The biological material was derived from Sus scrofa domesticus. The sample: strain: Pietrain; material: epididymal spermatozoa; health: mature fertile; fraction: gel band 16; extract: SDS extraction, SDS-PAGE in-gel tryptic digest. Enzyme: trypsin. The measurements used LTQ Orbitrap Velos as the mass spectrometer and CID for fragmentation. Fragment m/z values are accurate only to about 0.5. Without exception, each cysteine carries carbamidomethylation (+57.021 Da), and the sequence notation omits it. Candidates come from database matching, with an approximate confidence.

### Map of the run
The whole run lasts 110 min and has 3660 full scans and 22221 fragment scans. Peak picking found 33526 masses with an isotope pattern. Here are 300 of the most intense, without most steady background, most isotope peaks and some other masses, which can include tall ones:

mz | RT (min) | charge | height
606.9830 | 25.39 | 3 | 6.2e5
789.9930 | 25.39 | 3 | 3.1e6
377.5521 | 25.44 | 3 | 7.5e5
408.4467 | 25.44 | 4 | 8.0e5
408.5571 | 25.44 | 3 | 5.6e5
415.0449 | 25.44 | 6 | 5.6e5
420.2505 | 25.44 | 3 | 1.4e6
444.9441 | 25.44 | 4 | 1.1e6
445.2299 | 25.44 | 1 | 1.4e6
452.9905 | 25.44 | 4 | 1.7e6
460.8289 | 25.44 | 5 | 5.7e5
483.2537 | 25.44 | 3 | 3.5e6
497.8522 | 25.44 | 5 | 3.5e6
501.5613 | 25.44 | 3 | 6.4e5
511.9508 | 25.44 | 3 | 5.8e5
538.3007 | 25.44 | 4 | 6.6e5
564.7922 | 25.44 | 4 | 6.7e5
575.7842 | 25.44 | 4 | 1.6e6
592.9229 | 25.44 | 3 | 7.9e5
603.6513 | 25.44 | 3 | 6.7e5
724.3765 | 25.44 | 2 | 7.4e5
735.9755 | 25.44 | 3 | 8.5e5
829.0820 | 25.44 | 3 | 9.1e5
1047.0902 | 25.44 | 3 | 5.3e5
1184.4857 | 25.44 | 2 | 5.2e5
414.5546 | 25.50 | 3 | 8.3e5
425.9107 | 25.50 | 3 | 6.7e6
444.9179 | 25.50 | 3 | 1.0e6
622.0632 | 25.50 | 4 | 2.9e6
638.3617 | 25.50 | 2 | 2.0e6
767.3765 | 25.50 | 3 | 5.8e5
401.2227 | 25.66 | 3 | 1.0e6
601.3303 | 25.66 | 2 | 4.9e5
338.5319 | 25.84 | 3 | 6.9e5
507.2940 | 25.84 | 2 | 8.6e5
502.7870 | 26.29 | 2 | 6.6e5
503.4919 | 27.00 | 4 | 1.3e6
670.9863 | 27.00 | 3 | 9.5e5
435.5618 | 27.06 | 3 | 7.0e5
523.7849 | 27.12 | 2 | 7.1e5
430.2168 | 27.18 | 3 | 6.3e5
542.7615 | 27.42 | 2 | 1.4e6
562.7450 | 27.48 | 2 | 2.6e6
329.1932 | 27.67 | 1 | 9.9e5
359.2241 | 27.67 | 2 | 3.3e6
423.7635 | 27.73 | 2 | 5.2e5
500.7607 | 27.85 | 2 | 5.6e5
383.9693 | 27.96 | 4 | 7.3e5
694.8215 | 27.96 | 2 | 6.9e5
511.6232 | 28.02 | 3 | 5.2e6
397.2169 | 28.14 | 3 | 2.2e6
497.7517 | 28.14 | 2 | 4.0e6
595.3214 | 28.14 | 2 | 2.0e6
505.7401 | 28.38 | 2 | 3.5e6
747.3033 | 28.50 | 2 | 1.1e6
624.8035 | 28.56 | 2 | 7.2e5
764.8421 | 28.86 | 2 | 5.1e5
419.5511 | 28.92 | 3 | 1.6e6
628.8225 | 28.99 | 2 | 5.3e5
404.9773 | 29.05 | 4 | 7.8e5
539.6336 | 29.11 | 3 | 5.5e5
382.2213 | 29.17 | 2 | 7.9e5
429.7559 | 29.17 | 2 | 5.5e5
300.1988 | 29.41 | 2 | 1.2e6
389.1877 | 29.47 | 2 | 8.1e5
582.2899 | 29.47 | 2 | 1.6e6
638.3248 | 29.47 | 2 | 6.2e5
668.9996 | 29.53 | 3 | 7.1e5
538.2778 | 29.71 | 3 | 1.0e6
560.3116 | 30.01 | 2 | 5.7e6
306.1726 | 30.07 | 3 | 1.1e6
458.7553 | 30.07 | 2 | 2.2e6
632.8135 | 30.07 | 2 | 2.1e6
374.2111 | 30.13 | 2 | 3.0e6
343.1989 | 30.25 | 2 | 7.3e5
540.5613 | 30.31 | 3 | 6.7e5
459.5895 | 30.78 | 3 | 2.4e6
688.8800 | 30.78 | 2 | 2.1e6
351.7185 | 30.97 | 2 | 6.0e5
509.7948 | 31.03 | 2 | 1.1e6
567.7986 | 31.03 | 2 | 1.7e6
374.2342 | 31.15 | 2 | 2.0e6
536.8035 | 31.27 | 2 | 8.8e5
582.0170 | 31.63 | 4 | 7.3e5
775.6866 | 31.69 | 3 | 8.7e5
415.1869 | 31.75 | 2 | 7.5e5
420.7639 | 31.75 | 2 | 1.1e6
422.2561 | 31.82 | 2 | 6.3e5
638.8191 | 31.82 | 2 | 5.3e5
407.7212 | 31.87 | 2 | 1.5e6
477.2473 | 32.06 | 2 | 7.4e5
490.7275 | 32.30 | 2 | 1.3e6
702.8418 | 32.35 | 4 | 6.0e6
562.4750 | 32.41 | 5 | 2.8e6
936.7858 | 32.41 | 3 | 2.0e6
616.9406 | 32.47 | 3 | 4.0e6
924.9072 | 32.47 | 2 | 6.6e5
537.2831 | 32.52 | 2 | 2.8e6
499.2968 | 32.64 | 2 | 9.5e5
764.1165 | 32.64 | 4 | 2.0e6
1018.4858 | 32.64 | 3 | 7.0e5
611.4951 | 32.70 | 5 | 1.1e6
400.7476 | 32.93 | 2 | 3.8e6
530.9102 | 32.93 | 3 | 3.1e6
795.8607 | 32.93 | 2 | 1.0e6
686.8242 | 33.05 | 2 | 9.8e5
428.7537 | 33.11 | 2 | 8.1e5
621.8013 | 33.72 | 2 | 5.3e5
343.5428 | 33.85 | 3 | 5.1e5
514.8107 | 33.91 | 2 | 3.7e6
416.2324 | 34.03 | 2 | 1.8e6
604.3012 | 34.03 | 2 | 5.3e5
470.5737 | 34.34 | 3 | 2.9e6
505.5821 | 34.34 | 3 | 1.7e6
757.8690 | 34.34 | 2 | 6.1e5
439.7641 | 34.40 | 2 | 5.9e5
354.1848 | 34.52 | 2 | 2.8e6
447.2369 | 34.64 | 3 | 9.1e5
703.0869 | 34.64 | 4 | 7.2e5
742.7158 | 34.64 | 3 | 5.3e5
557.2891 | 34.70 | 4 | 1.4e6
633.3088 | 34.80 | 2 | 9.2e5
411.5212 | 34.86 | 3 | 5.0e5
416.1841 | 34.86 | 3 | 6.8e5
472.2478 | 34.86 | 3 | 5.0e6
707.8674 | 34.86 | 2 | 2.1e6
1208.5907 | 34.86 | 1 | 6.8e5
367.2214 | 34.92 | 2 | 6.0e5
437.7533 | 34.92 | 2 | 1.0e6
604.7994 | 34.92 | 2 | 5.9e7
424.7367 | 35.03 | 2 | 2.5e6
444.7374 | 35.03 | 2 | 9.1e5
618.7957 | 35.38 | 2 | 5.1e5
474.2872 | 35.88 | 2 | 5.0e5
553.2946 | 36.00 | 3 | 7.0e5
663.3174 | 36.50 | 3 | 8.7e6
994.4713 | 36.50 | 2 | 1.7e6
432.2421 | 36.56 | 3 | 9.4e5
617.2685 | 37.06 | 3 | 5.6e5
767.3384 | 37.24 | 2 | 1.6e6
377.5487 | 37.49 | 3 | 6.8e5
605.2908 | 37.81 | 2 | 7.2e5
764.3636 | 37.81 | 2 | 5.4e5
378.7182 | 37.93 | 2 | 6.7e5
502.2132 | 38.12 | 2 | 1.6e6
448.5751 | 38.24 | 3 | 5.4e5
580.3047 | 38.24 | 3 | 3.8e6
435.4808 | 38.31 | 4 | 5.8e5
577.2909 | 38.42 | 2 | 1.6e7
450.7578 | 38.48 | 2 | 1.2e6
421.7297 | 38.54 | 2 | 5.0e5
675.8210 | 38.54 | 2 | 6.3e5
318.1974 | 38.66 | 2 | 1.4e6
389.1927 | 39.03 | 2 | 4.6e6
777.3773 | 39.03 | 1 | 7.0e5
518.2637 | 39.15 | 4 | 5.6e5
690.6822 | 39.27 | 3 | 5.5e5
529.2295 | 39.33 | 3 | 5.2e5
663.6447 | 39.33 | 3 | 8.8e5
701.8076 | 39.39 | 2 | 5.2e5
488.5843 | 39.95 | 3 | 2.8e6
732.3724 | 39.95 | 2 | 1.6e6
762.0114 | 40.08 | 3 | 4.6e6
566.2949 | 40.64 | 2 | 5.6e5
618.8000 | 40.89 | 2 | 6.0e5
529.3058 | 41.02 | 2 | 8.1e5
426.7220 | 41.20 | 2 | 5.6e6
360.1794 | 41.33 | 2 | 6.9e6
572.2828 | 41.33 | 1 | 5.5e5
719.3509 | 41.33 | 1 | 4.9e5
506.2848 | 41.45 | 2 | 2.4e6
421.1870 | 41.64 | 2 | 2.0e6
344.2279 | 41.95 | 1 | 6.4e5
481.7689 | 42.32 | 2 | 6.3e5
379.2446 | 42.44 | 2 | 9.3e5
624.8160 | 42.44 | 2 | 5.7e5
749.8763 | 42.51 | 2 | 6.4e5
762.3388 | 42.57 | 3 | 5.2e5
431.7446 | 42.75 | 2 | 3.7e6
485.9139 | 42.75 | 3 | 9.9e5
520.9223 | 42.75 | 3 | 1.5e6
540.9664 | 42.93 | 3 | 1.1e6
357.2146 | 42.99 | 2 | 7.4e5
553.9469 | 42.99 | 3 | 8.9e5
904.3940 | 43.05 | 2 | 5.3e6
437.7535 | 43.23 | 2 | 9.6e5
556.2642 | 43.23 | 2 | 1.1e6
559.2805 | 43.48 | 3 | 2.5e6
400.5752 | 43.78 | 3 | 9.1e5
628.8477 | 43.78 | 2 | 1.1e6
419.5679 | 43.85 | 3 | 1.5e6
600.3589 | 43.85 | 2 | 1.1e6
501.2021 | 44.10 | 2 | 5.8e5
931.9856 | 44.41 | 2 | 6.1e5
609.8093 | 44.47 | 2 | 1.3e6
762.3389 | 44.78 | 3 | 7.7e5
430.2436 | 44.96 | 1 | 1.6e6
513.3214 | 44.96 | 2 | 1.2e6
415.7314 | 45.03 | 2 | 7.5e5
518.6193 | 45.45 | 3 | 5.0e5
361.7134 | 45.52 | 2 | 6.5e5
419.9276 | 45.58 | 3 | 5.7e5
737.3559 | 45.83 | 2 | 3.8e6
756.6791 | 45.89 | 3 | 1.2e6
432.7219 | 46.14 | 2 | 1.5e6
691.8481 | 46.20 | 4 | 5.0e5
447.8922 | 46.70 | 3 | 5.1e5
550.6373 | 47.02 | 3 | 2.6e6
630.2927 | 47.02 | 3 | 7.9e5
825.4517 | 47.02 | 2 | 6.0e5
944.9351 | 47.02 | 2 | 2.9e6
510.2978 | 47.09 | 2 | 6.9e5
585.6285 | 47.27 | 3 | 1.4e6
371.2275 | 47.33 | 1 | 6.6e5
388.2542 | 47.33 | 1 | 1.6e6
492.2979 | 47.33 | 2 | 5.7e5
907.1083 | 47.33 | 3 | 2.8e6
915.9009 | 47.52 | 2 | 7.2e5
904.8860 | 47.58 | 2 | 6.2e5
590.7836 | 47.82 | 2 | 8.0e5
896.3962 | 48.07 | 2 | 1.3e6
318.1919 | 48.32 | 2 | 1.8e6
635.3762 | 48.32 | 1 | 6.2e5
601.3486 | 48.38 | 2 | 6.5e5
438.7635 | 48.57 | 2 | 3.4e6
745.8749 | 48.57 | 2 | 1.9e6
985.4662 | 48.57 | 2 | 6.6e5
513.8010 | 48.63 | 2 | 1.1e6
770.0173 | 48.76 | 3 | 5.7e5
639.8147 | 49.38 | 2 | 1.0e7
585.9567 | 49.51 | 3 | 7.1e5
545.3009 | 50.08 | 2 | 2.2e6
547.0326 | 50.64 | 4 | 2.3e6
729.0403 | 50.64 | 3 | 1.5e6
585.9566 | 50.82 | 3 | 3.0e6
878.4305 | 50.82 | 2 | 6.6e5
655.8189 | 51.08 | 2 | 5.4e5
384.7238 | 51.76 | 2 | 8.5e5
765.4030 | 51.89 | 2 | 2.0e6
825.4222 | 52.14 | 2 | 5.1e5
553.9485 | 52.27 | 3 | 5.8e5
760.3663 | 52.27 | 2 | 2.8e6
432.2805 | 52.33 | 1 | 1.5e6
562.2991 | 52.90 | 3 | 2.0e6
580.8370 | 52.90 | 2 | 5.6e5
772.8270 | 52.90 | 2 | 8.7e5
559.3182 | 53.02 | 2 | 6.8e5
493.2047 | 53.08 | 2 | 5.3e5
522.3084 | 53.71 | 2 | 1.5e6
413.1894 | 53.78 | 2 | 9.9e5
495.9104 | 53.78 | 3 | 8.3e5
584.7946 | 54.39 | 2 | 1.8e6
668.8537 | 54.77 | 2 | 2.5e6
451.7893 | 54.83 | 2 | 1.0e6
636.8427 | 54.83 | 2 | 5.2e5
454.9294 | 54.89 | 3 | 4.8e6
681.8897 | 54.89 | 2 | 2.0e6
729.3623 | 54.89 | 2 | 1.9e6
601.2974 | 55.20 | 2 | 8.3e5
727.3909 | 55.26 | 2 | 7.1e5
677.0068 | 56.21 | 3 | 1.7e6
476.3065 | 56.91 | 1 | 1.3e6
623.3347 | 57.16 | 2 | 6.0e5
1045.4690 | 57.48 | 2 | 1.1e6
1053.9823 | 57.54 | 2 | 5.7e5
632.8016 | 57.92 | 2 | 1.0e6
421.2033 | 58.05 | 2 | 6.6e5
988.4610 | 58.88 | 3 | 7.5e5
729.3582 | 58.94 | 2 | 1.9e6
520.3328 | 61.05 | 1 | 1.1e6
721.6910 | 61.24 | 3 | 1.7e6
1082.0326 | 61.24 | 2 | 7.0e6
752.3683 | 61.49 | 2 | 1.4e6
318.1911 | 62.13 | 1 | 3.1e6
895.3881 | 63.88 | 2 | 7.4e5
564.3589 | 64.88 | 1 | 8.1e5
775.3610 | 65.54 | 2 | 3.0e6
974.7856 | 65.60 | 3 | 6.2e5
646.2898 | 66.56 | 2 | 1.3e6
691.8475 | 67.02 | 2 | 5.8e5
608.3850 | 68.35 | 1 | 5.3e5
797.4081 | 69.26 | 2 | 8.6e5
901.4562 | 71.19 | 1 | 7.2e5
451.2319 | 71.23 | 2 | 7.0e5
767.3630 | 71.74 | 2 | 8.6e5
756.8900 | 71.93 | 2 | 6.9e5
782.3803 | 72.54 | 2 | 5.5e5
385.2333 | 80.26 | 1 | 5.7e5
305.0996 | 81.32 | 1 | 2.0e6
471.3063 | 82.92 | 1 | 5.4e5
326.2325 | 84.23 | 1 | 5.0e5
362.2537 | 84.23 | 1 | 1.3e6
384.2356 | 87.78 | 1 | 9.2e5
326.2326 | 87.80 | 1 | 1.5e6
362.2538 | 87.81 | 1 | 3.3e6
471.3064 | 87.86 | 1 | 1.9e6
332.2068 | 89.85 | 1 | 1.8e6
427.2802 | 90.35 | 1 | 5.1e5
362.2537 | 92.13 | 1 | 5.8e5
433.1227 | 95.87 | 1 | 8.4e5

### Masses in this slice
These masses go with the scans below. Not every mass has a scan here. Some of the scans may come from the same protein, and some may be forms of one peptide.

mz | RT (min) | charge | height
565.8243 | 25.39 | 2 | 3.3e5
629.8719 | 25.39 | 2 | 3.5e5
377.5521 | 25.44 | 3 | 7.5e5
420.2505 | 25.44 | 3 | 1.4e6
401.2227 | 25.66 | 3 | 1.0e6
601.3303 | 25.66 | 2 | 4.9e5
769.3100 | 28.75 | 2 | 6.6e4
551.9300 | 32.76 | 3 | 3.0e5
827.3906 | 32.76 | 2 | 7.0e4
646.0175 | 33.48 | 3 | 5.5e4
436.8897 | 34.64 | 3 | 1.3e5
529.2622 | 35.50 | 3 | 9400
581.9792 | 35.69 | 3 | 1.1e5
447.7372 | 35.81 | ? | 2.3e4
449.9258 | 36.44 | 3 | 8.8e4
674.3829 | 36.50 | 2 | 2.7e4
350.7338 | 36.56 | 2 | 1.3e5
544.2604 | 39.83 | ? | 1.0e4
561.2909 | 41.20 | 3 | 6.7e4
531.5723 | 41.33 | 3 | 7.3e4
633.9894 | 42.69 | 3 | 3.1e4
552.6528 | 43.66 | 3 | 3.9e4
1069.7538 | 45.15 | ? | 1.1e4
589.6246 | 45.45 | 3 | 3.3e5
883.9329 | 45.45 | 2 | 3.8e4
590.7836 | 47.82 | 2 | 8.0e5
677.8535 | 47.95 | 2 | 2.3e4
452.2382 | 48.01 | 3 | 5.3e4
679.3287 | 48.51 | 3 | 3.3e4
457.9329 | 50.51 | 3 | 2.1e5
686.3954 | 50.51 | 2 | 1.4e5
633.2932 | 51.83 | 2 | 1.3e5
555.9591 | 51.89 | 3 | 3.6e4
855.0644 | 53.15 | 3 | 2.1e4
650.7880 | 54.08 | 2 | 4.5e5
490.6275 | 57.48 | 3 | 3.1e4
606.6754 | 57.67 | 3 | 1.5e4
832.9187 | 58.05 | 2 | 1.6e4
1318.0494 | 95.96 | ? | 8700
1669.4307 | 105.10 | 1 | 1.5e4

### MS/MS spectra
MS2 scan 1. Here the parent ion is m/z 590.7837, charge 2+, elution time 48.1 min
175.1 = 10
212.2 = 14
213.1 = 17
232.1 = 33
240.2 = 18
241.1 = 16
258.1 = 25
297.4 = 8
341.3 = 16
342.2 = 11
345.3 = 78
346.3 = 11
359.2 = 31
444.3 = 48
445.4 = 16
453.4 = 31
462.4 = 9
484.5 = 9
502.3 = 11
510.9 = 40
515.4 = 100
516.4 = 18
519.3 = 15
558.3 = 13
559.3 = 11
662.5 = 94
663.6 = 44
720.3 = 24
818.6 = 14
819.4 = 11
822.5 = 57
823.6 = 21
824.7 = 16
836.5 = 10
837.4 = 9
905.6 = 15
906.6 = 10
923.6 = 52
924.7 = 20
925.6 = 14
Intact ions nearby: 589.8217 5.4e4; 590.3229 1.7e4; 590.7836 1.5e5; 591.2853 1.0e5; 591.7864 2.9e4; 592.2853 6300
Peptide call: CPTCFAVLGR [99%]
Peak labels: 515.4 (y5), 662.5 (y6), 345.3 (y3), 822.5 (y7), 923.6 (y8), 444.3 (y4), 663.6 (y6 isotope), 510.9 (y9++), 232.1 (y2), 359.2 (b3), 258.1 (b2), 823.6 (y7 isotope), 924.7 (y8 isotope), 240.2 (b2-H2O), 516.4 (y5 isotope), 445.4 (y4 isotope), 519.3 (b4), 836.5 (b7), 175.1 (y1), 462.4 (y8++)

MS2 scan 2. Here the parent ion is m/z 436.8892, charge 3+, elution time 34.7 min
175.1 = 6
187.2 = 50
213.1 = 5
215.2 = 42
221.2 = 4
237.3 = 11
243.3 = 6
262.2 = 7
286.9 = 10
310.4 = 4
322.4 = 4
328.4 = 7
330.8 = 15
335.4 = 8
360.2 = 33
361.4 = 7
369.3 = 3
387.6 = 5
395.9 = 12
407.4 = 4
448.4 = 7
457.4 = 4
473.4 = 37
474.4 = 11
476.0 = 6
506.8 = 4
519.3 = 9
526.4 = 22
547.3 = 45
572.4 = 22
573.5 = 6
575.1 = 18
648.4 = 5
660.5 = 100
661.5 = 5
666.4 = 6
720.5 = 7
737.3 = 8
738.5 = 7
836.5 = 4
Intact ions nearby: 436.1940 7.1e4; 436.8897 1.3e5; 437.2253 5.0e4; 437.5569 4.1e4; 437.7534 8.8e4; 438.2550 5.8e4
Compared with scan 1, this peptide measures about 128.09 Da heavier. The peaks in common include that scan's b4 and b7. Shifted by that mass, divided by the ion's charge: scan 1's y2 to 360.2 (y3 here), y3 to 473.4 (y4 here), y4 to 572.4 (y5 here), y8++ to 526.4 (y9++ here), y9++ to 575.1 (y10++ here).
Peptide call: CPTCFAVLGRK [99%]
Peak labels: 215.2 (y6+++), 473.4 (y4), 360.2 (y3), 572.4 (y5), 526.4 (y9++), 575.1 (y10++), 395.9 (y7++), 474.4 (y4 isotope), 237.3 (y4++), 286.9 (y5++), 519.3 (b4), 737.3 (b6), 361.4 (y3 isotope), 573.5 (y5 isotope), 666.4 (b5), 476.0 (y8++), 836.5 (b7), 322.4 (y6++), 369.3 (b6++)

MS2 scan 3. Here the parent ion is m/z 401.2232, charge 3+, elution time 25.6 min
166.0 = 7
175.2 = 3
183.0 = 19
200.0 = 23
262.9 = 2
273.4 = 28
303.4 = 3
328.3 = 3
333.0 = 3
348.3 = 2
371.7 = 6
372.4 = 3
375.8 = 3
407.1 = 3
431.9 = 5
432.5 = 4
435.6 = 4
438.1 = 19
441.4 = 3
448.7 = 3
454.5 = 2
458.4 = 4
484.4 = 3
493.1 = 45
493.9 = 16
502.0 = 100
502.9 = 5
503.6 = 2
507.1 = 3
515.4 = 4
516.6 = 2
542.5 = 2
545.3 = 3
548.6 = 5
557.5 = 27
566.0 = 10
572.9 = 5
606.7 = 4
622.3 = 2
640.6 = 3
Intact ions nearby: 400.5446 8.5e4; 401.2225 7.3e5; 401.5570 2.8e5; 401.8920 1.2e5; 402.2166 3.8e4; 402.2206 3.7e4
Peptide call: AQQLTDLERK [99%]
Peak labels: 502.0 (y8++), 493.1 (y8-H2O++), 273.4 (y4++), 200.0 (b2), 438.1 (y7++), 183.0 (b2-NH3), 566.0 (y9++), 303.4 (y2), 545.3 (y4), 328.3 (b3)

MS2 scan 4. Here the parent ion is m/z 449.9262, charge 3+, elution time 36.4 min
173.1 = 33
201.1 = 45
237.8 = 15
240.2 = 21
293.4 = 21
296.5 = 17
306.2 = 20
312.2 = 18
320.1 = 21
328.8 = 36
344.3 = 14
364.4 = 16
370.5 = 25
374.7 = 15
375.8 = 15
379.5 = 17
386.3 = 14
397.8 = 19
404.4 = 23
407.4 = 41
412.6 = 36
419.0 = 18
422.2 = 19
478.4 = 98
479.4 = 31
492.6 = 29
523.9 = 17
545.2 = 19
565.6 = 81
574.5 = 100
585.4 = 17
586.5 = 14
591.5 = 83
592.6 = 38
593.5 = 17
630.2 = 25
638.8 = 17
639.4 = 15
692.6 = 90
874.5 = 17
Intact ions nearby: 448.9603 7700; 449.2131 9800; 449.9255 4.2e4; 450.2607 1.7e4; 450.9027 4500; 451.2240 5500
Peptide call: AEKQQATIAFLK [99%]
Peak labels: 574.5 (y10++), 478.4 (y4), 692.6 (y6), 591.5 (y5), 201.1 (b2), 407.4 (y3), 592.6 (y5 isotope), 328.8 (b6++), 173.1 (a2), 479.4 (y4 isotope), 370.5 (b7-H2O++), 293.4 (b5++), 545.2 (b10++), 312.2 (b3-NH3), 379.5 (b7++), 296.5 (y5++), 585.4 (b5)

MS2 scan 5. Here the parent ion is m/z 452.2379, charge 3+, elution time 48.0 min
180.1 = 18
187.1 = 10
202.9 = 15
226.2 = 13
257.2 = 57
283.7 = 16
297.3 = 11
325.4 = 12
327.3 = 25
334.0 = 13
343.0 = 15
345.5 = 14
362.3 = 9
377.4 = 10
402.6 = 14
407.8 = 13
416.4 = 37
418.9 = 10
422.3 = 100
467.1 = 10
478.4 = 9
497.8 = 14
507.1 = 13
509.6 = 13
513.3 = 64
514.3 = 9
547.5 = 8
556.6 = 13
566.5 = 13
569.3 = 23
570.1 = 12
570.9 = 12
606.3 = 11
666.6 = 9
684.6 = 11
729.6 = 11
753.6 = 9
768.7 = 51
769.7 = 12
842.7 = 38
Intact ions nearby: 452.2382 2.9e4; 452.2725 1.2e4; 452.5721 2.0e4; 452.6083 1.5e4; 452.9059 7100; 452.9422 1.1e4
Peptide call: ENVKISDFGFAK [90%]
Peak labels: 422.3 (y4), 327.3 (b6-H2O++), 569.3 (y5 or b10++), 343.0 (y6++ or b3), 507.1 (y9++), 556.6 (y10++)

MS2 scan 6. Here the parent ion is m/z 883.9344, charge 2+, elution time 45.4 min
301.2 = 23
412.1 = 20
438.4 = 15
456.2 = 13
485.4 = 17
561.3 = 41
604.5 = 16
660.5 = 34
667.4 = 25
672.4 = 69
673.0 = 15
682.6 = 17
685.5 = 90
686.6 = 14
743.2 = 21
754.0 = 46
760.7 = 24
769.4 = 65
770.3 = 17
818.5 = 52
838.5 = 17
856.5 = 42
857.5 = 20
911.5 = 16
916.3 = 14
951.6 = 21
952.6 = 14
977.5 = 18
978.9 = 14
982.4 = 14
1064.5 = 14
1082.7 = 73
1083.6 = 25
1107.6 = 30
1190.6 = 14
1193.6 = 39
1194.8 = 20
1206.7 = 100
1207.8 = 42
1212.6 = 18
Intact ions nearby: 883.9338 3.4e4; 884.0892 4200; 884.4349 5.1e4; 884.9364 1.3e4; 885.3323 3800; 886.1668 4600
Peptide call: GGDPTKEPEPVVHYEI [99%]
Peak labels: 1206.7 (b12), 685.5 (b7), 1082.7 (y9), 672.4 (b13++), 769.4 (y13++), 818.5 (b15++), 754.0 (b14++), 1207.8 (b12 isotope), 856.5 (y7), 561.3 (y4), 660.5 (y5), 1107.6 (b11), 1083.6 (y9 isotope), 667.4 (b7-H2O), 857.5 (y7 isotope), 838.5 (y7-H2O), 911.5 (b9), 1064.5 (y9-H2O), 686.6 (b7 isotope), 456.2 (b9++)

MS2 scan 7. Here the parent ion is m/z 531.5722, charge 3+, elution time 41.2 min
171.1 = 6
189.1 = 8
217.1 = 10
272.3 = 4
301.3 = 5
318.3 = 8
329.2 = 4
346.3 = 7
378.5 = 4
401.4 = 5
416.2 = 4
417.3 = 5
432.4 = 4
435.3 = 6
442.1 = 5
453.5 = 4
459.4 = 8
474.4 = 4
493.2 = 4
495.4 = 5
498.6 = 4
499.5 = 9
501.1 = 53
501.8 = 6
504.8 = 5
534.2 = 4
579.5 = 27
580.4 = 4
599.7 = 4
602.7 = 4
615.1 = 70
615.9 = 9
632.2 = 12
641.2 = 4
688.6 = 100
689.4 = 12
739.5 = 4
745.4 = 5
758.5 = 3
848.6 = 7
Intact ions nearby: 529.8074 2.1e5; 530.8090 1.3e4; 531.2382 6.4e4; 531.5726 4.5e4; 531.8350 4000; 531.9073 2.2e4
Peptide call: no reliable match

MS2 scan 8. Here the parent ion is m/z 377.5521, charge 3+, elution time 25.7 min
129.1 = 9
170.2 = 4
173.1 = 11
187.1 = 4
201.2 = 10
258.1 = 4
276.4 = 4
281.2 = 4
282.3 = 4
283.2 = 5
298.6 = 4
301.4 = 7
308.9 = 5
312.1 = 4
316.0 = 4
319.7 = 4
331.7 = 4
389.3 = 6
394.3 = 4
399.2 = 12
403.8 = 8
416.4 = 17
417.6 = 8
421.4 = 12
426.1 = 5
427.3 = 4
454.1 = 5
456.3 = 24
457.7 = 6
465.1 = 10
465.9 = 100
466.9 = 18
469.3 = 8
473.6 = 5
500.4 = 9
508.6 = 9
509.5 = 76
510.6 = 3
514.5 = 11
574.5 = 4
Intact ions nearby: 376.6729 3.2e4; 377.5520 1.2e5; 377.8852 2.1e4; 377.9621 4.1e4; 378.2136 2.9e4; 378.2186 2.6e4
Peptide call: LSVAKNELEK [98%]
Peak labels: 465.9 (y8++), 509.5 (y9++), 416.4 (y7++), 173.1 (a2), 201.2 (b2), 129.1 (y1-H2O), 500.4 (y4-H2O or y9-H2O++), 389.3 (y3), 258.1 (y2-H2O)

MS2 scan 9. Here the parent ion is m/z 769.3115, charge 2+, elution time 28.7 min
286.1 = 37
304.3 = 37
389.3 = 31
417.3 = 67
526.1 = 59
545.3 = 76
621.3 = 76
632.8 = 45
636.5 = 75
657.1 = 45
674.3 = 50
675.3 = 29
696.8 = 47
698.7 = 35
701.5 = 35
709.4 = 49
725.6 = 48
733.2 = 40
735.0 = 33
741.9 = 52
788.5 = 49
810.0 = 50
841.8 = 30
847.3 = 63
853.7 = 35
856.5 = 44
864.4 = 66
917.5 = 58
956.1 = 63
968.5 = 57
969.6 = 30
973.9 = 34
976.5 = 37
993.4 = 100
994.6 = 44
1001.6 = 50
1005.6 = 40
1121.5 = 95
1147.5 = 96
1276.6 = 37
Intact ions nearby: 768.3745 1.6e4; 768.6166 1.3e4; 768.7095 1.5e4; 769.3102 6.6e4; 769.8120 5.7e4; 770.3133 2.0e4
Peptide call: SSEIQENETEENE [99%]
Peak labels: 993.4 (y8), 1147.5 (b10), 1121.5 (y9), 545.3 (b5), 621.3 (y5), 417.3 (b4), 864.4 (y7), 917.5 (b8), 674.3 (b6), 788.5 (b7), 994.6 (y8 isotope), 1276.6 (b11), 304.3 (b3), 389.3 (a4), 675.3 (b6 isotope)

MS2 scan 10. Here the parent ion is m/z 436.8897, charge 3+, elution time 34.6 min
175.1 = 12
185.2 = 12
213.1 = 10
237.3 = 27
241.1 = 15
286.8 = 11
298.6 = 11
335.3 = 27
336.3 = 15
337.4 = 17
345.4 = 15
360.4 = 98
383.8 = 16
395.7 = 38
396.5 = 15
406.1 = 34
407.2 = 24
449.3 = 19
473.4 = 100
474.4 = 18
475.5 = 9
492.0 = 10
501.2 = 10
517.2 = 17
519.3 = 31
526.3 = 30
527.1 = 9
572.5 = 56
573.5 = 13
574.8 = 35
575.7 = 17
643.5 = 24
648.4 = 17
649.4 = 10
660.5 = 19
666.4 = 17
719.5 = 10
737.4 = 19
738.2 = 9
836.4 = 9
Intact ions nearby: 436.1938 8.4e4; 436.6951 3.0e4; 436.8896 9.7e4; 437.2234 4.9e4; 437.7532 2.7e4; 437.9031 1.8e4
The same precursor as scan 2 and at about the same time. Shared peaks include that scan's y3, y4, y4++, y5, y5++, y7++, y9++ and y10++.
Peptide call: CPTCFAVLGRK [99%]
Peak labels: 473.4 (y4), 360.4 (y3), 572.5 (y5), 395.7 (y7++), 574.8 (y10++), 519.3 (b4), 526.3 (y9++), 237.3 (y4++), 643.5 (y6), 737.4 (b6), 474.4 (y4 isotope), 648.4 (b5-H2O), 666.4 (b5), 383.8 (y10+++), 573.5 (y5 isotope), 286.8 (y5++), 649.4 (b5-H2O isotope), 501.2 (b4-H2O), 836.4 (b7), 738.2 (b6 isotope)

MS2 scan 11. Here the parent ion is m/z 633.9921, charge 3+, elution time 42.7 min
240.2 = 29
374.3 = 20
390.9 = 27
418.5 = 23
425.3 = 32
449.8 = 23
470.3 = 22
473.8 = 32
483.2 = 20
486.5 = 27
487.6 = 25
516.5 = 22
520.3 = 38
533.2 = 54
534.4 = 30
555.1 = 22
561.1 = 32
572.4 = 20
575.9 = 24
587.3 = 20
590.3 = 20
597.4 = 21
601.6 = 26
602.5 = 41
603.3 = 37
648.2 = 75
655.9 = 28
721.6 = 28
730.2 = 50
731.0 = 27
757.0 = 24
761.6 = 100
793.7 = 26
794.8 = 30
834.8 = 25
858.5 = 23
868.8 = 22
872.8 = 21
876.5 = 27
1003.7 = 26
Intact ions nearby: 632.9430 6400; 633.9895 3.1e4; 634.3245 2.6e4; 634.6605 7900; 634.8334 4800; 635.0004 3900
Peptide call: AIEKNVLFSHLDDNER [99%]
Peak labels: 761.6 (y6), 648.2 (y5), 533.2 (y4), 730.2 (y12++), 425.3 (b4-NH3), 858.5 (y14++), 418.5 (b11+++ or y3)

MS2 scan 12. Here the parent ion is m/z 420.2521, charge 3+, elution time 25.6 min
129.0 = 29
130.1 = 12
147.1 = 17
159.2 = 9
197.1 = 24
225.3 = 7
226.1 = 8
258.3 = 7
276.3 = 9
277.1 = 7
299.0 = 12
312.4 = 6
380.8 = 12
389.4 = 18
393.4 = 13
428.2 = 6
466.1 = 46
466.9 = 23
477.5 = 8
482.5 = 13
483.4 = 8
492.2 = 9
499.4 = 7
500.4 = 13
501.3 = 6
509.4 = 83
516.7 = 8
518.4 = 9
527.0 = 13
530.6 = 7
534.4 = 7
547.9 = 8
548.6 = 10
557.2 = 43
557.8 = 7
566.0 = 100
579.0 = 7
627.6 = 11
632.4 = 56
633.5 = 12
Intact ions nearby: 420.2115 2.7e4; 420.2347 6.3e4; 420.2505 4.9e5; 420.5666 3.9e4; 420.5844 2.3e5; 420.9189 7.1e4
Against scan 8, this peptide measures about 128.10 Da heavier. Recurring here: that scan's y3, y8++ and y9++.
Peptide call: KLSVAKNELEK [99%]
Peak labels: 566.0 (y10++), 509.4 (y9++), 632.4 (y5), 466.1 (y8++), 557.2 (b10++), 389.4 (y3), 147.1 (y1), 500.4 (y9-H2O++ or y4-H2O), 633.5 (y5 isotope), 380.8 (y6++), 627.6 (b6), 276.3 (y2), 518.4 (y4), 547.9 (b10-H2O++), 499.4 (b5), 258.3 (y2-H2O), 225.3 (b2-NH3), 312.4 (b3-NH3)

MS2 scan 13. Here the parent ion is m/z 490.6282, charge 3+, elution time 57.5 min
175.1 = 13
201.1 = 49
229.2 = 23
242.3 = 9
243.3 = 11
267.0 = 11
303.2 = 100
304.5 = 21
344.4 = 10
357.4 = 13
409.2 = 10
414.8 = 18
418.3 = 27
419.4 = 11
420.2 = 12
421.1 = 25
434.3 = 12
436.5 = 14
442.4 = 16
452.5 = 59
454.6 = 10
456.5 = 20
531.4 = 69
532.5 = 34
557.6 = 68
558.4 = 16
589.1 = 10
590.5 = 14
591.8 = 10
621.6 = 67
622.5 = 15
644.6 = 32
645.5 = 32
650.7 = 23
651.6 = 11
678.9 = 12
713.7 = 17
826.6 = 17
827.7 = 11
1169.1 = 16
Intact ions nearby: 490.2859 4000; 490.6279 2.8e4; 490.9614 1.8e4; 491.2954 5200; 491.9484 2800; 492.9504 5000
Peptide call: DLKLENLLLDKR [99%]
Peak labels: 303.2 (y2), 531.4 (y4), 557.6 (y9++), 621.6 (y10++), 452.5 (y11+++ or b4-H2O), 201.1 (a2), 644.6 (y5), 418.3 (y3), 229.2 (b2), 414.8 (y10+++), 826.6 (b7), 442.4 (a4), 436.5 (y7++), 175.1 (y1), 357.4 (b3 or b6++), 827.7 (b7 isotope)

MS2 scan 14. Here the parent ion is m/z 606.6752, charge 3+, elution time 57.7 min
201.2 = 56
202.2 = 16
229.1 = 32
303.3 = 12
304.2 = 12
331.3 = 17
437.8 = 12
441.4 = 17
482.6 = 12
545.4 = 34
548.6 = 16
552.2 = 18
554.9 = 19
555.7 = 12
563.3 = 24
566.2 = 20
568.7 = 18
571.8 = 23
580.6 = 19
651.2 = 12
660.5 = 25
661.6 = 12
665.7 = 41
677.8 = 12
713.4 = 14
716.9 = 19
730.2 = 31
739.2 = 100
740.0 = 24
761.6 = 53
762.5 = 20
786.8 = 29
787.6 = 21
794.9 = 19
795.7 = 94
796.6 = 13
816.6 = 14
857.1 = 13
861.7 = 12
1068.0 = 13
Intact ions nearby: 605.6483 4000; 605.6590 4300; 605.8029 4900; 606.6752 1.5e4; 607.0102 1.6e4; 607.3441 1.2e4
Compared with scan 3, the neutral mass is about 616.36 Da heavier. Shared peaks include that scan's y2, y4, y7++ and y9++. Moved by the same mass: that scan's b2 to 816.6 (b7 here).
Peptide call: DLLFKAQQLTDLERK [99%]
Peak labels: 739.2 (y12++), 795.7 (y13++), 201.2 (a2), 761.6 (y6), 665.7 (y11++), 545.4 (y4), 229.1 (b2), 730.2 (y12-H2O++), 660.5 (y5), 762.5 (y6 isotope), 566.2 (y9++), 568.7 (y14+++), 816.6 (b7), 437.8 (y7++), 661.6 (y5 isotope), 303.3 (y2)

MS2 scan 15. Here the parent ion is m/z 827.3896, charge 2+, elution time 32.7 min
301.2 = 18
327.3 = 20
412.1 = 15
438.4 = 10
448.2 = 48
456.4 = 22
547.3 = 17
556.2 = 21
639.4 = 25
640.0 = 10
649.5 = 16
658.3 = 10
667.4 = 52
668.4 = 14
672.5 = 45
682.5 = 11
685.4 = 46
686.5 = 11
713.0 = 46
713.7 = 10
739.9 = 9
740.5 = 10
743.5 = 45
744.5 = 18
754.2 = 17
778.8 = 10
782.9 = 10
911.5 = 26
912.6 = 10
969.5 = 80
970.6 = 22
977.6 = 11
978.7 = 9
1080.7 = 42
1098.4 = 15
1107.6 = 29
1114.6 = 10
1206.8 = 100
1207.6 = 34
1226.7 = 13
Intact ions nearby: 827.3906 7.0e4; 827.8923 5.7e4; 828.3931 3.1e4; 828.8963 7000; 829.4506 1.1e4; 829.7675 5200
Against scan 6, the neutral mass is about 113.09 Da lighter. Shared peaks include scan 6's b7, b9, b9++, b11, b12 and b13++. Moved by the same mass, divided by the ion's charge: that scan's y4 to 448.2 (y3 here), y5 to 547.3 (y4 here), y7 to 743.5 (y6 here), y9 to 969.5 (y8 here), y13++ to 713.0 (y12++ here).
Peptide call: GGDPTKEPEPVVHYE [99%]
Peak labels: 1206.8 (b12), 969.5 (y8), 667.4 (b7-H2O), 448.2 (y3), 713.0 (y12++), 685.4 (b7), 672.5 (b13++), 743.5 (y6), 1207.6 (b12 isotope), 1107.6 (b11), 911.5 (b9), 970.6 (y8 isotope), 456.4 (b9++), 556.2 (b6), 327.3 (b4), 744.5 (y6 isotope), 547.3 (y4), 668.4 (b7-H2O isotope), 1226.7 (y10), 686.5 (b7 isotope), 912.6 (b9 isotope)

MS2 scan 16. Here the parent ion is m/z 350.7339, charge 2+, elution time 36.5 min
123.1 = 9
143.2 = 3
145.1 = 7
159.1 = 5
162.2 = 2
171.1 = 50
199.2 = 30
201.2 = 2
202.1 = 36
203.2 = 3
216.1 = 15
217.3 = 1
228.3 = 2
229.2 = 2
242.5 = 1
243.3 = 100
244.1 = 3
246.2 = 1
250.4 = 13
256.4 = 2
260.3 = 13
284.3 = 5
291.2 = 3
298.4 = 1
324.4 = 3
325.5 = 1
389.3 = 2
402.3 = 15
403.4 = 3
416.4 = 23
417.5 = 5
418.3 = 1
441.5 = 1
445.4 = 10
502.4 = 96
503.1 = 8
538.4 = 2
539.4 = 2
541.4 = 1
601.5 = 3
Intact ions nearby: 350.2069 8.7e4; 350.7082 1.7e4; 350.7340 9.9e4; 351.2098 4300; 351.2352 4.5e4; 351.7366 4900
Peptide call: VVISALV [80%]
Peak labels: 502.4 (y5), 171.1 (a2), 199.2 (b2), 601.5 (y6), 389.3 (y4)

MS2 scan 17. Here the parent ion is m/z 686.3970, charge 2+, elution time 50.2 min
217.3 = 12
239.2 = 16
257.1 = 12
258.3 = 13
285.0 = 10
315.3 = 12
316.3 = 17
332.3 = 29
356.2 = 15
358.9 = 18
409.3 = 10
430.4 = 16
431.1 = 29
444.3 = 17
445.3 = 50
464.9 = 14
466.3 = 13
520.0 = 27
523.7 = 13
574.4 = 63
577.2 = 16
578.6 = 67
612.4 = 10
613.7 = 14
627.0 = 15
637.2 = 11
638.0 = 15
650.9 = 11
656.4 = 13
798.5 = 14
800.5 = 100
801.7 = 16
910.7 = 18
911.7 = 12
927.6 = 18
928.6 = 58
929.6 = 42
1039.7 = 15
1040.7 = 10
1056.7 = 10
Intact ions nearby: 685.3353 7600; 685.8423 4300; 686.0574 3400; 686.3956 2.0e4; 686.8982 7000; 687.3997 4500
Peptide call: TDVQKLLEIGQK [99%]
Peak labels: 800.5 (y7), 578.6 (y10++), 574.4 (y5), 928.6 (y8), 445.3 (y4), 929.6 (y8 isotope), 332.3 (y3), 927.6 (b8), 316.3 (b3), 444.3 (b4), 801.7 (y7 isotope), 464.9 (y8++), 798.5 (b7), 258.3 (y2-NH3), 217.3 (b2), 257.1 (y2-H2O), 315.3 (y3-NH3), 1056.7 (y9)

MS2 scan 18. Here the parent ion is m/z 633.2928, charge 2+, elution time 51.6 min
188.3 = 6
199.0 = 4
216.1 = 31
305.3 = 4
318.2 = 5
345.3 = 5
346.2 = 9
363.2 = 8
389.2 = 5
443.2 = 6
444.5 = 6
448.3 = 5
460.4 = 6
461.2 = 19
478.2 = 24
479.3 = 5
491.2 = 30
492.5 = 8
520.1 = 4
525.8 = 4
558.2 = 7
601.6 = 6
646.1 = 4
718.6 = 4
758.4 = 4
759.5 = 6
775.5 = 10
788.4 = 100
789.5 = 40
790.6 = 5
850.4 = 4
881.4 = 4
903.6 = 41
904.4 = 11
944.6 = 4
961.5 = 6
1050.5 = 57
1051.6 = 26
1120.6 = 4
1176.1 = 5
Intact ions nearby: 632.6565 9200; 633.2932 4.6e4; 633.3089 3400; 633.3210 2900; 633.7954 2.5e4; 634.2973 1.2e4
Peptide call: TNFDPAEWGTK [99%]
Peak labels: 788.4 (y7), 1050.5 (y9), 903.6 (y8), 789.5 (y7 isotope), 216.1 (b2), 491.2 (y4), 1051.6 (y9 isotope), 478.2 (b4), 461.2 (b4-NH3), 904.4 (y8 isotope), 775.5 (b7), 346.2 (b3-NH3 or y6++), 363.2 (b3), 558.2 (b5-NH3), 961.5 (b8), 460.4 (b4-H2O), 188.3 (a2), 345.3 (b3-H2O), 479.3 (b4 isotope), 305.3 (y3), 944.6 (b8-NH3), 758.4 (b7-NH3), 525.8 (y9++), 199.0 (b2-NH3)

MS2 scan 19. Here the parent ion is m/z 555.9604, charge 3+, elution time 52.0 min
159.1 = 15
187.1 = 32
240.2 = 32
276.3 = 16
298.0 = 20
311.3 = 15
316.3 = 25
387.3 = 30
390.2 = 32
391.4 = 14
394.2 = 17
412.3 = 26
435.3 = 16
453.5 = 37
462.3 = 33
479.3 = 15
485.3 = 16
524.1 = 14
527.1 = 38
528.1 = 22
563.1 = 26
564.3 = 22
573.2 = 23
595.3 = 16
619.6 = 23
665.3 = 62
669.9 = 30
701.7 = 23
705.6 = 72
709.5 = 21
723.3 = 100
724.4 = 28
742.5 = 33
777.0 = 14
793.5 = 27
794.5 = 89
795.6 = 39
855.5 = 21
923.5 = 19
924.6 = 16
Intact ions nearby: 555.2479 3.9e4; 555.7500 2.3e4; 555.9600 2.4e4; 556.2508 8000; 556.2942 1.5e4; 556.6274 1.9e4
Peptide call: QQATIAFLKTEMER [99%]
Peak labels: 705.6 (y12++), 665.3 (y5), 527.1 (y8++), 453.5 (y7++), 669.9 (y11++), 793.5 (y6), 563.1 (y9++), 619.6 (y10++), 855.5 (b8-H2O), 435.3 (y3), 595.3 (b6-H2O)

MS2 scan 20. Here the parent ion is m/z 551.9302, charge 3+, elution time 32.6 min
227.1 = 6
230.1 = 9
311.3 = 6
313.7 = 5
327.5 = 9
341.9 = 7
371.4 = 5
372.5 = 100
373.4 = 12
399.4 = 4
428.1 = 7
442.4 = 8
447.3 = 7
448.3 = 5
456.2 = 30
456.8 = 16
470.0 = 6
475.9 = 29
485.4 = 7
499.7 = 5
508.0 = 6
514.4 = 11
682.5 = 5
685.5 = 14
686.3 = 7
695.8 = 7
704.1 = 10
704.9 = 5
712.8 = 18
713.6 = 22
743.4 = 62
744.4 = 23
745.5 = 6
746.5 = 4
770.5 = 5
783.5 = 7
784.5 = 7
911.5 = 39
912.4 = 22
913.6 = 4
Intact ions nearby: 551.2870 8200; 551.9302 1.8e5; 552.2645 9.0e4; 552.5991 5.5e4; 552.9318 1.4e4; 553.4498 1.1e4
The same neutral mass as scan 15, in a different charge state and at about the same time. Shared peaks include that scan's b7, b9, b9++, y6 and y12++.
Peptide call: GGDPTKEPEPVVHYE [99%]
Peak labels: 372.5 (y6++), 743.4 (y6), 911.5 (b9), 456.2 (b9++), 475.9 (y12+++), 744.4 (y6 isotope), 912.4 (b9 isotope), 712.8 (y12++), 685.5 (b7), 514.4 (y13+++), 704.1 (y12-H2O++), 230.1 (b3), 485.4 (y8++), 686.3 (b7 isotope), 311.3 (y2), 770.5 (y13++)

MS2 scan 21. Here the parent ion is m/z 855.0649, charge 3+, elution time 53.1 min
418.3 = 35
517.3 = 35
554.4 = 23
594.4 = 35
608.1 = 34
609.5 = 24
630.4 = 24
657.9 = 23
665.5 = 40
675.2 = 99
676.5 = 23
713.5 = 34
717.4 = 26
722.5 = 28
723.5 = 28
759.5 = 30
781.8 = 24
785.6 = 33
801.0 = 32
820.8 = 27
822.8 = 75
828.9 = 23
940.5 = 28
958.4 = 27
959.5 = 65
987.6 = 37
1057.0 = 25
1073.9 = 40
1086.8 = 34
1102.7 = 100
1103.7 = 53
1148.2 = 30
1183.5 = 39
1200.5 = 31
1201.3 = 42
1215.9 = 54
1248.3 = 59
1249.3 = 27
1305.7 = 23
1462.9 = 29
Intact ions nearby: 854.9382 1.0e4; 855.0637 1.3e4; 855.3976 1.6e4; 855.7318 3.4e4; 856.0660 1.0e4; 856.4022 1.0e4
Peptide call: ETHPM(ox)AFQCETLDNNEIVATVK [90%]
Peak labels: 1102.7 (y10), 675.2 (b11++), 1215.9 (y11), 1103.7 (y10 isotope), 1073.9 (b18++), 987.6 (y9), 418.3 (y4), 517.3 (y5), 759.5 (y7), 940.5 (b8-H2O), 722.5 (b12-H2O++), 958.4 (b8), 630.4 (y6)

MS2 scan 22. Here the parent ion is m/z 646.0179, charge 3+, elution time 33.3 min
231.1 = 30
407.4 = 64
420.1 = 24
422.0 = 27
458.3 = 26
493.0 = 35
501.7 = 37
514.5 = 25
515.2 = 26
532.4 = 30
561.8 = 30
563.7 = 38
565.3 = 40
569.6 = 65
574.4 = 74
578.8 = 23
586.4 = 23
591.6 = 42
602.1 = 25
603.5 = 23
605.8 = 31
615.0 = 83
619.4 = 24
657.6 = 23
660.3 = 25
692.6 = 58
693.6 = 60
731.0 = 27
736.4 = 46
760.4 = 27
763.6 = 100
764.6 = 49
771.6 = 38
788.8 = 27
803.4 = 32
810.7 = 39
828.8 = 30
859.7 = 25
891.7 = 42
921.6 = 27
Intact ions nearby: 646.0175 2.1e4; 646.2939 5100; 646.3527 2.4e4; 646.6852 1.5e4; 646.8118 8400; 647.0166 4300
Against scan 4, the neutral mass is about 588.28 Da heavier. The peaks in common include that scan's y3, y5, y6 and y10++.
Peptide call: ETTEKAEKQQATIAFLK [99%]
Peak labels: 763.6 (y7), 574.4 (y10++), 569.6 (y15+++), 407.4 (y3), 692.6 (y6), 764.6 (y7 isotope), 591.6 (y5), 891.7 (y8), 493.0 (y13+++), 803.4 (y14++), 231.1 (b2), 514.5 (b9-H2O++), 660.3 (b6), 603.5 (y16+++)

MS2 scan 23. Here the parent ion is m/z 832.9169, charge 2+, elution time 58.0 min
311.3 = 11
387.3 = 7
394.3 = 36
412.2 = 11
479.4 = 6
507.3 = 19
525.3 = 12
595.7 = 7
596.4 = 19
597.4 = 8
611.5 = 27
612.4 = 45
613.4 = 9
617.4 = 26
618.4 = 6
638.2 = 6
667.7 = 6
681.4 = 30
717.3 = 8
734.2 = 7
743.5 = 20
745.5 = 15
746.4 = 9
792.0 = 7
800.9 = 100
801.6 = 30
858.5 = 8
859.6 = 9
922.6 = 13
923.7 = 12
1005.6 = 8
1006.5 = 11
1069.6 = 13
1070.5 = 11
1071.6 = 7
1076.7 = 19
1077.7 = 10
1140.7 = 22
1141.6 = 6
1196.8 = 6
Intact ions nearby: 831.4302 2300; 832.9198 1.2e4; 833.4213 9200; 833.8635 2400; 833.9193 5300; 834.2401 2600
Peptide call: (pyro)-QQATIAFLKTEM(ox)ER [99%]
Peak labels: 394.3 (b4-H2O), 681.4 (y5), 1140.7 (y9), 743.5 (b7), 507.3 (b5-H2O), 596.4 (b6), 922.6 (y7), 1069.6 (y8), 525.3 (b5), 412.2 (b4), 311.3 (b3), 597.4 (b6 isotope), 1196.8 (b11-H2O), 1141.6 (y9 isotope)

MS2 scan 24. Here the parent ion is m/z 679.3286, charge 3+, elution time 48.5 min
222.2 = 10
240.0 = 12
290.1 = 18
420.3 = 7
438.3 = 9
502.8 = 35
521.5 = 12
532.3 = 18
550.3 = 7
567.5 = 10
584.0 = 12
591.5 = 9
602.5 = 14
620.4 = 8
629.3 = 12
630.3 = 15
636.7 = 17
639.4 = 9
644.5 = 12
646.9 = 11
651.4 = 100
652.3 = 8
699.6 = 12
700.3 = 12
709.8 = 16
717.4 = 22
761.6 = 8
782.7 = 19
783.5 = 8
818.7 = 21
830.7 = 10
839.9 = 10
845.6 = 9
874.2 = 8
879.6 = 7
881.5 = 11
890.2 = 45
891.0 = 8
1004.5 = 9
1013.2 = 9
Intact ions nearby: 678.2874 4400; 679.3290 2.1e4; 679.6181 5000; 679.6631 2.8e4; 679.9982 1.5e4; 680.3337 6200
Peptide call: EKTNFDPAEWGTKIEDR [99%]
Peak labels: 651.4 (y11++), 890.2 (y15++), 502.8 (y8++), 717.4 (b6-H2O), 818.7 (y7), 782.7 (y13++), 532.3 (y4), 290.1 (y2), 636.7 (y16+++), 629.3 (b11-H2O++), 839.9 (y14++), 567.5 (y9++), 1004.5 (y8), 761.6 (y6), 874.2 (b15++), 620.4 (b5)

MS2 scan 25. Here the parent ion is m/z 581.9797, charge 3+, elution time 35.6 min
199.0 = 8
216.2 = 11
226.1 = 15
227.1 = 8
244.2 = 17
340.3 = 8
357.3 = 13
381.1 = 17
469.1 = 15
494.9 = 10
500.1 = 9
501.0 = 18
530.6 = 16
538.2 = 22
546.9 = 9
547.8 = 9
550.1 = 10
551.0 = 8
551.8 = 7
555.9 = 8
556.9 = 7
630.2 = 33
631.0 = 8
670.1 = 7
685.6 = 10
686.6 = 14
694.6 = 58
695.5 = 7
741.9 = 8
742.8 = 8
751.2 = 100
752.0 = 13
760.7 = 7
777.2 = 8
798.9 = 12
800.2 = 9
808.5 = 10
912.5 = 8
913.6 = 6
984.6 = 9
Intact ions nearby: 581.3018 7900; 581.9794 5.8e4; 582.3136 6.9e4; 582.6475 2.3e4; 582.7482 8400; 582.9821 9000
Peptide call: NELEKAALDRESQLK [99%]
Peak labels: 751.2 (y13++), 694.6 (y12++), 630.2 (y11++), 244.2 (b2), 381.1 (y6++ or b10+++), 530.6 (y9++), 226.1 (b2-H2O), 357.3 (b3), 216.2 (a2), 685.6 (y12-H2O++ or b6), 494.9 (y8++), 984.6 (b9), 340.3 (b3-NH3), 670.1 (b12-H2O++), 760.7 (y6)

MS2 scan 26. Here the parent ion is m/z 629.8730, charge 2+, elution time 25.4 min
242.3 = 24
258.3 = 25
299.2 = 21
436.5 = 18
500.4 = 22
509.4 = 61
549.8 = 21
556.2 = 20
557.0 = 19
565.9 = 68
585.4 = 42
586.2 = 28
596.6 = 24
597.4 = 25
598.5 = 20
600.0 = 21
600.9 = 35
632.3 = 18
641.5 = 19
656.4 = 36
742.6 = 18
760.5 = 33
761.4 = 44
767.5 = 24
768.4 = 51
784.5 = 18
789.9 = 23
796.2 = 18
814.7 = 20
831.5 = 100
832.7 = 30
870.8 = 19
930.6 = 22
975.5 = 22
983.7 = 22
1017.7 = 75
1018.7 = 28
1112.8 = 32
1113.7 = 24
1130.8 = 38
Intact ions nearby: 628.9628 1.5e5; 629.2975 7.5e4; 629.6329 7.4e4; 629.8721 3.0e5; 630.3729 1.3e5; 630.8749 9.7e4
The same neutral mass as scan 12, at another charge and at about the same time. Recurring here: that scan's y5, y9++ and y10++.
Peptide call: KLSVAKNELEK [99%]
Peak labels: 831.5 (y7), 1017.7 (y9), 565.9 (y10++), 509.4 (y9++), 1130.8 (y10), 760.5 (y6), 1112.8 (b10), 832.7 (y7 isotope), 1018.7 (y9 isotope), 258.3 (y2-H2O), 1113.7 (b10 isotope), 242.3 (b2), 983.7 (b9), 930.6 (y8), 500.4 (y4-H2O or y9-H2O++), 632.3 (y5)

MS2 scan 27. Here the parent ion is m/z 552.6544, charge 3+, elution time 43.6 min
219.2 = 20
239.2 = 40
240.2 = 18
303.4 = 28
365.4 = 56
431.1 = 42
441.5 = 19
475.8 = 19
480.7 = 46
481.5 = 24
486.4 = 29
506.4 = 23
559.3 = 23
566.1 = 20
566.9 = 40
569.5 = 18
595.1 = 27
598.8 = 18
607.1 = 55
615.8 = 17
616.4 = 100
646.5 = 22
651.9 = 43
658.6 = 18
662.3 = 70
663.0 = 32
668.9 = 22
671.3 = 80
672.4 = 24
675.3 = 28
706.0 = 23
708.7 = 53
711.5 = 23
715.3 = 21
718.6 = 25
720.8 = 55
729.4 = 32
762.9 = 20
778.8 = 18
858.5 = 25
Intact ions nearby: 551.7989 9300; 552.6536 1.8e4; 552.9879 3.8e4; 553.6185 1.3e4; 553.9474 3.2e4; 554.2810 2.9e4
Relative to scan 17, this peptide measures about 284.16 Da heavier. Moved by the same mass, divided by the ion's charge: scan 17's y3 to 616.4 (y5 here), y4 to 729.4 (y6 here), y5 to 858.5 (y7 here), y8++ to 607.1 (y10++ here), y10++ to 720.8 (y12++ here).
Peptide call: TDVQKLLEIGQKQR [99%]
Peak labels: 616.4 (y5), 671.3 (y11++), 365.4 (y6++), 607.1 (y10++), 720.8 (y12++), 480.7 (y12+++), 431.1 (y3), 729.4 (y6), 486.4 (y8++), 303.4 (y2), 858.5 (y7), 711.5 (y6-H2O or y12-H2O++), 559.3 (y4), 668.9 (b12-NH3++ or b12-H2O++)

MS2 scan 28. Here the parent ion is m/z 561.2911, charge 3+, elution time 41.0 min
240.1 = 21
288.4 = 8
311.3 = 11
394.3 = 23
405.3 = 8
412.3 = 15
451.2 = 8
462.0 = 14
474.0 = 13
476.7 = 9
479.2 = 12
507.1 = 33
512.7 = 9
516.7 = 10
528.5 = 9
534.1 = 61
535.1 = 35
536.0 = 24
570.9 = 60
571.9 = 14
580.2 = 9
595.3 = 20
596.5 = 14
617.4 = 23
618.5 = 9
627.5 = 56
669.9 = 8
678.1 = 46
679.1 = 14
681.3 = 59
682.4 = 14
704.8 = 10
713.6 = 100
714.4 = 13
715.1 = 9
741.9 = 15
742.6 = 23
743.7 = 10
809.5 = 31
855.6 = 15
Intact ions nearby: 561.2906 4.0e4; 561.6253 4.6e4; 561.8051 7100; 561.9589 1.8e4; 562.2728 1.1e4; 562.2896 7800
Relative to scan 19, the neutral mass is about 15.99 Da heavier. Moved by the same mass, divided by the ion's charge: that scan's y3 to 451.2, y5 to 681.3, y6 to 809.5, y9++ to 570.9, y10++ to 627.5.
Peptide call: QQATIAFLKTEM(ox)ER [99%]
Peak labels: 713.6 (y12++), 570.9 (y9++), 681.3 (y5), 627.5 (y10++), 678.1 (y11++), 809.5 (y6), 240.1 (b2-NH3), 595.3 (b6-H2O), 682.4 (y5 isotope), 462.0 (y7++), 580.2 (y4), 451.2 (y3), 405.3 (y6++)

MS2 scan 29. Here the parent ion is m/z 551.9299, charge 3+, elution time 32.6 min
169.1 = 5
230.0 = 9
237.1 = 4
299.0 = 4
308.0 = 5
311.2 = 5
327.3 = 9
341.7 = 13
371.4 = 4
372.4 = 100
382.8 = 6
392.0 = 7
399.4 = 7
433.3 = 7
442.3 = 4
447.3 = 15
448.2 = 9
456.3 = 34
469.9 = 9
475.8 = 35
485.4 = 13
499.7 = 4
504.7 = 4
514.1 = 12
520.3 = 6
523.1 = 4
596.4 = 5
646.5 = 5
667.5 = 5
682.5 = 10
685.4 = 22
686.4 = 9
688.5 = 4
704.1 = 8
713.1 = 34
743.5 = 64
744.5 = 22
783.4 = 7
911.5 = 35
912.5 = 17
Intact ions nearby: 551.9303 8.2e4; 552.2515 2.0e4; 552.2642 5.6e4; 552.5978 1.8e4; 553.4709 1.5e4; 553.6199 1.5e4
Same precursor as scan 20 and at about the same time. Recurring here: that scan's b9++, y2, y6, y6++, y8++, y12++, y12+++ and y13+++.
Peptide call: GGDPTKEPEPVVHYE [99%]
Peak labels: 372.4 (y6++), 743.5 (y6), 475.8 (y12+++), 911.5 (b9), 713.1 (y12++), 456.3 (b9++), 685.4 (b7), 744.5 (y6 isotope), 912.5 (b9 isotope), 447.3 (b9-H2O++), 485.4 (y8++), 514.1 (y13+++), 230.0 (b3), 686.4 (b7 isotope), 327.3 (b4), 392.0 (b8++), 382.8 (b8-H2O++), 311.2 (y2), 646.5 (y5), 504.7 (b10++)

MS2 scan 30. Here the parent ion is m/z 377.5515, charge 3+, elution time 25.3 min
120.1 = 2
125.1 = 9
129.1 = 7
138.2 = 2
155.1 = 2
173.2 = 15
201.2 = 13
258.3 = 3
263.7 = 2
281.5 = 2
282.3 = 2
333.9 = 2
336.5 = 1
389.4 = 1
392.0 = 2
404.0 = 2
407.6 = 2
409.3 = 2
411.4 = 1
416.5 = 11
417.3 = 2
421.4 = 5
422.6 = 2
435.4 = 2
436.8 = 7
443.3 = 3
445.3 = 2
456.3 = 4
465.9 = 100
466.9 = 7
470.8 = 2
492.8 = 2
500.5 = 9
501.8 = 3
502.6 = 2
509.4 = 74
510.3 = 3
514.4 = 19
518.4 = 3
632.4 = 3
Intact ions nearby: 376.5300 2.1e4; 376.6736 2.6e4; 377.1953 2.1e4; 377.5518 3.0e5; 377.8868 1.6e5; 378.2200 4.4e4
The same precursor as scan 8 and at about the same time. The peaks in common include scan 8's b2, y7++, y8++ and y9++.
Peptide call: LSVAKNELEK [99%]
Peak labels: 465.9 (y8++), 509.4 (y9++), 173.2 (a2), 201.2 (b2), 416.5 (y7++), 500.5 (y9-H2O++ or y4-H2O), 129.1 (y1-H2O), 258.3 (y2-H2O), 632.4 (y5), 518.4 (y4), 282.3 (b3-H2O), 492.8 (b9++)

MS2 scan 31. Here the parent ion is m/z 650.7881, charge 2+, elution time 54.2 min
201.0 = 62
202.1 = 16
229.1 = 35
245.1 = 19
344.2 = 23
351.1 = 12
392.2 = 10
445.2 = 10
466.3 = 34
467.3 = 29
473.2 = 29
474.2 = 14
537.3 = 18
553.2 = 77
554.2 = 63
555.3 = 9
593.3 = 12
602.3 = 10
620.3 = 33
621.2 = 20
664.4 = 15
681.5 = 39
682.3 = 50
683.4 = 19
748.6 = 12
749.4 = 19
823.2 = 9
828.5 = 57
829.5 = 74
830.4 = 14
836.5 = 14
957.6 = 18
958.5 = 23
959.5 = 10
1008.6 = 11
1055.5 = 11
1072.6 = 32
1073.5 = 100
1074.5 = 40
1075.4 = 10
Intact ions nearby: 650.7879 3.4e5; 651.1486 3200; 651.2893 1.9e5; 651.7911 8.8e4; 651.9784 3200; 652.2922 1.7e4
Peptide call: DIDEFQSN(deam)GFK [95%]
Peak labels: 553.2 (y5), 201.0 (a2), 828.5 (y7), 681.5 (y6), 229.1 (b2), 466.3 (y4), 620.3 (b5), 1072.6 (y9), 473.2 (b4), 344.2 (b3), 957.6 (y8), 664.4 (y6-NH3), 351.1 (y3), 748.6 (b6), 593.3 (y10++), 1055.5 (y9-NH3), 445.2 (a4), 602.3 (b5-H2O)

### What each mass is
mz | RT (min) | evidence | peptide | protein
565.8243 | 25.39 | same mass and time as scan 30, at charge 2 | LSVAKNELEK | LUZP2
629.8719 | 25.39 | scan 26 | KLSVAKNELEK | LUZP2
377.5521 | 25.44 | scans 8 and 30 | LSVAKNELEK | LUZP2
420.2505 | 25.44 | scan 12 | KLSVAKNELEK | LUZP2
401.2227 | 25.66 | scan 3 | AQQLTDLERK | LUZP2
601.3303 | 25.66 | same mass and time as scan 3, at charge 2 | AQQLTDLERK | LUZP2
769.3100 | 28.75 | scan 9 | SSEIQENETEENE | SPA17
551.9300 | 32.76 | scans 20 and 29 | GGDPTKEPEPVVHYE | NDUFB8
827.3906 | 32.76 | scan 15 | GGDPTKEPEPVVHYE | NDUFB8
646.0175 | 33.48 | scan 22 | ETTEKAEKQQATIAFLK | LUZP2
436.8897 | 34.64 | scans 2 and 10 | CPTCFAVLGRK | UPAR/Ly6 domain-containing protein (A0A8D0KAB6)
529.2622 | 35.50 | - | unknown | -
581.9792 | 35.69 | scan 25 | NELEKAALDRESQLK | LUZP2
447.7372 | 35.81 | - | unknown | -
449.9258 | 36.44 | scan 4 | AEKQQATIAFLK | LUZP2
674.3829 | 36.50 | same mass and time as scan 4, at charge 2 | AEKQQATIAFLK | LUZP2
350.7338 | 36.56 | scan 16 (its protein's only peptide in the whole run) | VVISALV (uncertain) | Uncharacterized protein (A0A8D0K307), if the peptide is right (rests on one peptide)
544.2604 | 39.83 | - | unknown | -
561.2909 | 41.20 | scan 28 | QQATIAFLKTEM(ox)ER | LUZP2
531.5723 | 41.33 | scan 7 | unknown | -
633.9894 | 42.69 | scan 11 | AIEKNVLFSHLDDNER | PRKAR1A
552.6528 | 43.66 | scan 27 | TDVQKLLEIGQKQR | LUZP2
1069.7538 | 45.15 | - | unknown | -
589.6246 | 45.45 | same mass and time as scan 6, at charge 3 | GGDPTKEPEPVVHYEI | NDUFB8
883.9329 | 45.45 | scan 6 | GGDPTKEPEPVVHYEI | NDUFB8
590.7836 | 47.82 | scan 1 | CPTCFAVLGR | UPAR/Ly6 domain-containing protein (A0A8D0KAB6)
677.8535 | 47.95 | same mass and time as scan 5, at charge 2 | ENVKISDFGFAK | TSSK4
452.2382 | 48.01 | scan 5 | ENVKISDFGFAK | TSSK4
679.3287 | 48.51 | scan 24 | EKTNFDPAEWGTKIEDR | SPA17
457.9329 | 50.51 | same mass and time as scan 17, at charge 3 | TDVQKLLEIGQK | LUZP2
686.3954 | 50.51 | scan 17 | TDVQKLLEIGQK | LUZP2
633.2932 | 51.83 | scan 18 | TNFDPAEWGTK | SPA17
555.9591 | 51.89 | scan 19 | QQATIAFLKTEMER | LUZP2
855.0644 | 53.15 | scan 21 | ETHPM(ox)AFQCETLDNNEIVATVK | SPACA1
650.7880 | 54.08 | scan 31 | DIDEFQSN(deam)GFK | UPAR/Ly6 domain-containing protein (A0A8D0KAB6)
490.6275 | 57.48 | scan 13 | DLKLENLLLDKR | TSSK4
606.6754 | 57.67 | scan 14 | DLLFKAQQLTDLERK | LUZP2
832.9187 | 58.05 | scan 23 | (pyro)-QQATIAFLKTEM(ox)ER | LUZP2
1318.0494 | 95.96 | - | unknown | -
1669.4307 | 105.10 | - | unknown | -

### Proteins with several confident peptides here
- Scans 1, 2, 10 and 31: 3 peptides of UPAR/Ly6 domain-containing protein (A0A8D0KAB6). These scans cover residues 43-64 of its 151 residues.
- Scans 3, 4, 8, 12, 14, 17, 19, 22, 23, 25, 26, 27, 28 and 30: 10 peptides of Leucine zipper protein 2 (LUZP2, A0A8D0WZU1). These scans cover residues 71-84, 100-121 and 170-204 of its 344 residues.
- Scans 5 and 13: 2 peptides of Testis-specific serine/threonine-protein kinase 4 (TSSK4, A0A287AY08). These scans cover residues 154-177 of its 334 residues.
- Scans 6, 15, 20 and 29: 2 peptides of NADH dehydrogenase [ubiquinone] 1 beta subcomplex subunit 8, mitochondrial (NDUFB8, F1RWL7). These scans cover residues 171-186 of its 186 residues.
- Scans 9, 18 and 24: 3 peptides of Sperm surface protein Sp17 (SPA17, A0A8D0M0X5). These scans cover residues 51-67 and 141-153 of its 153 residues.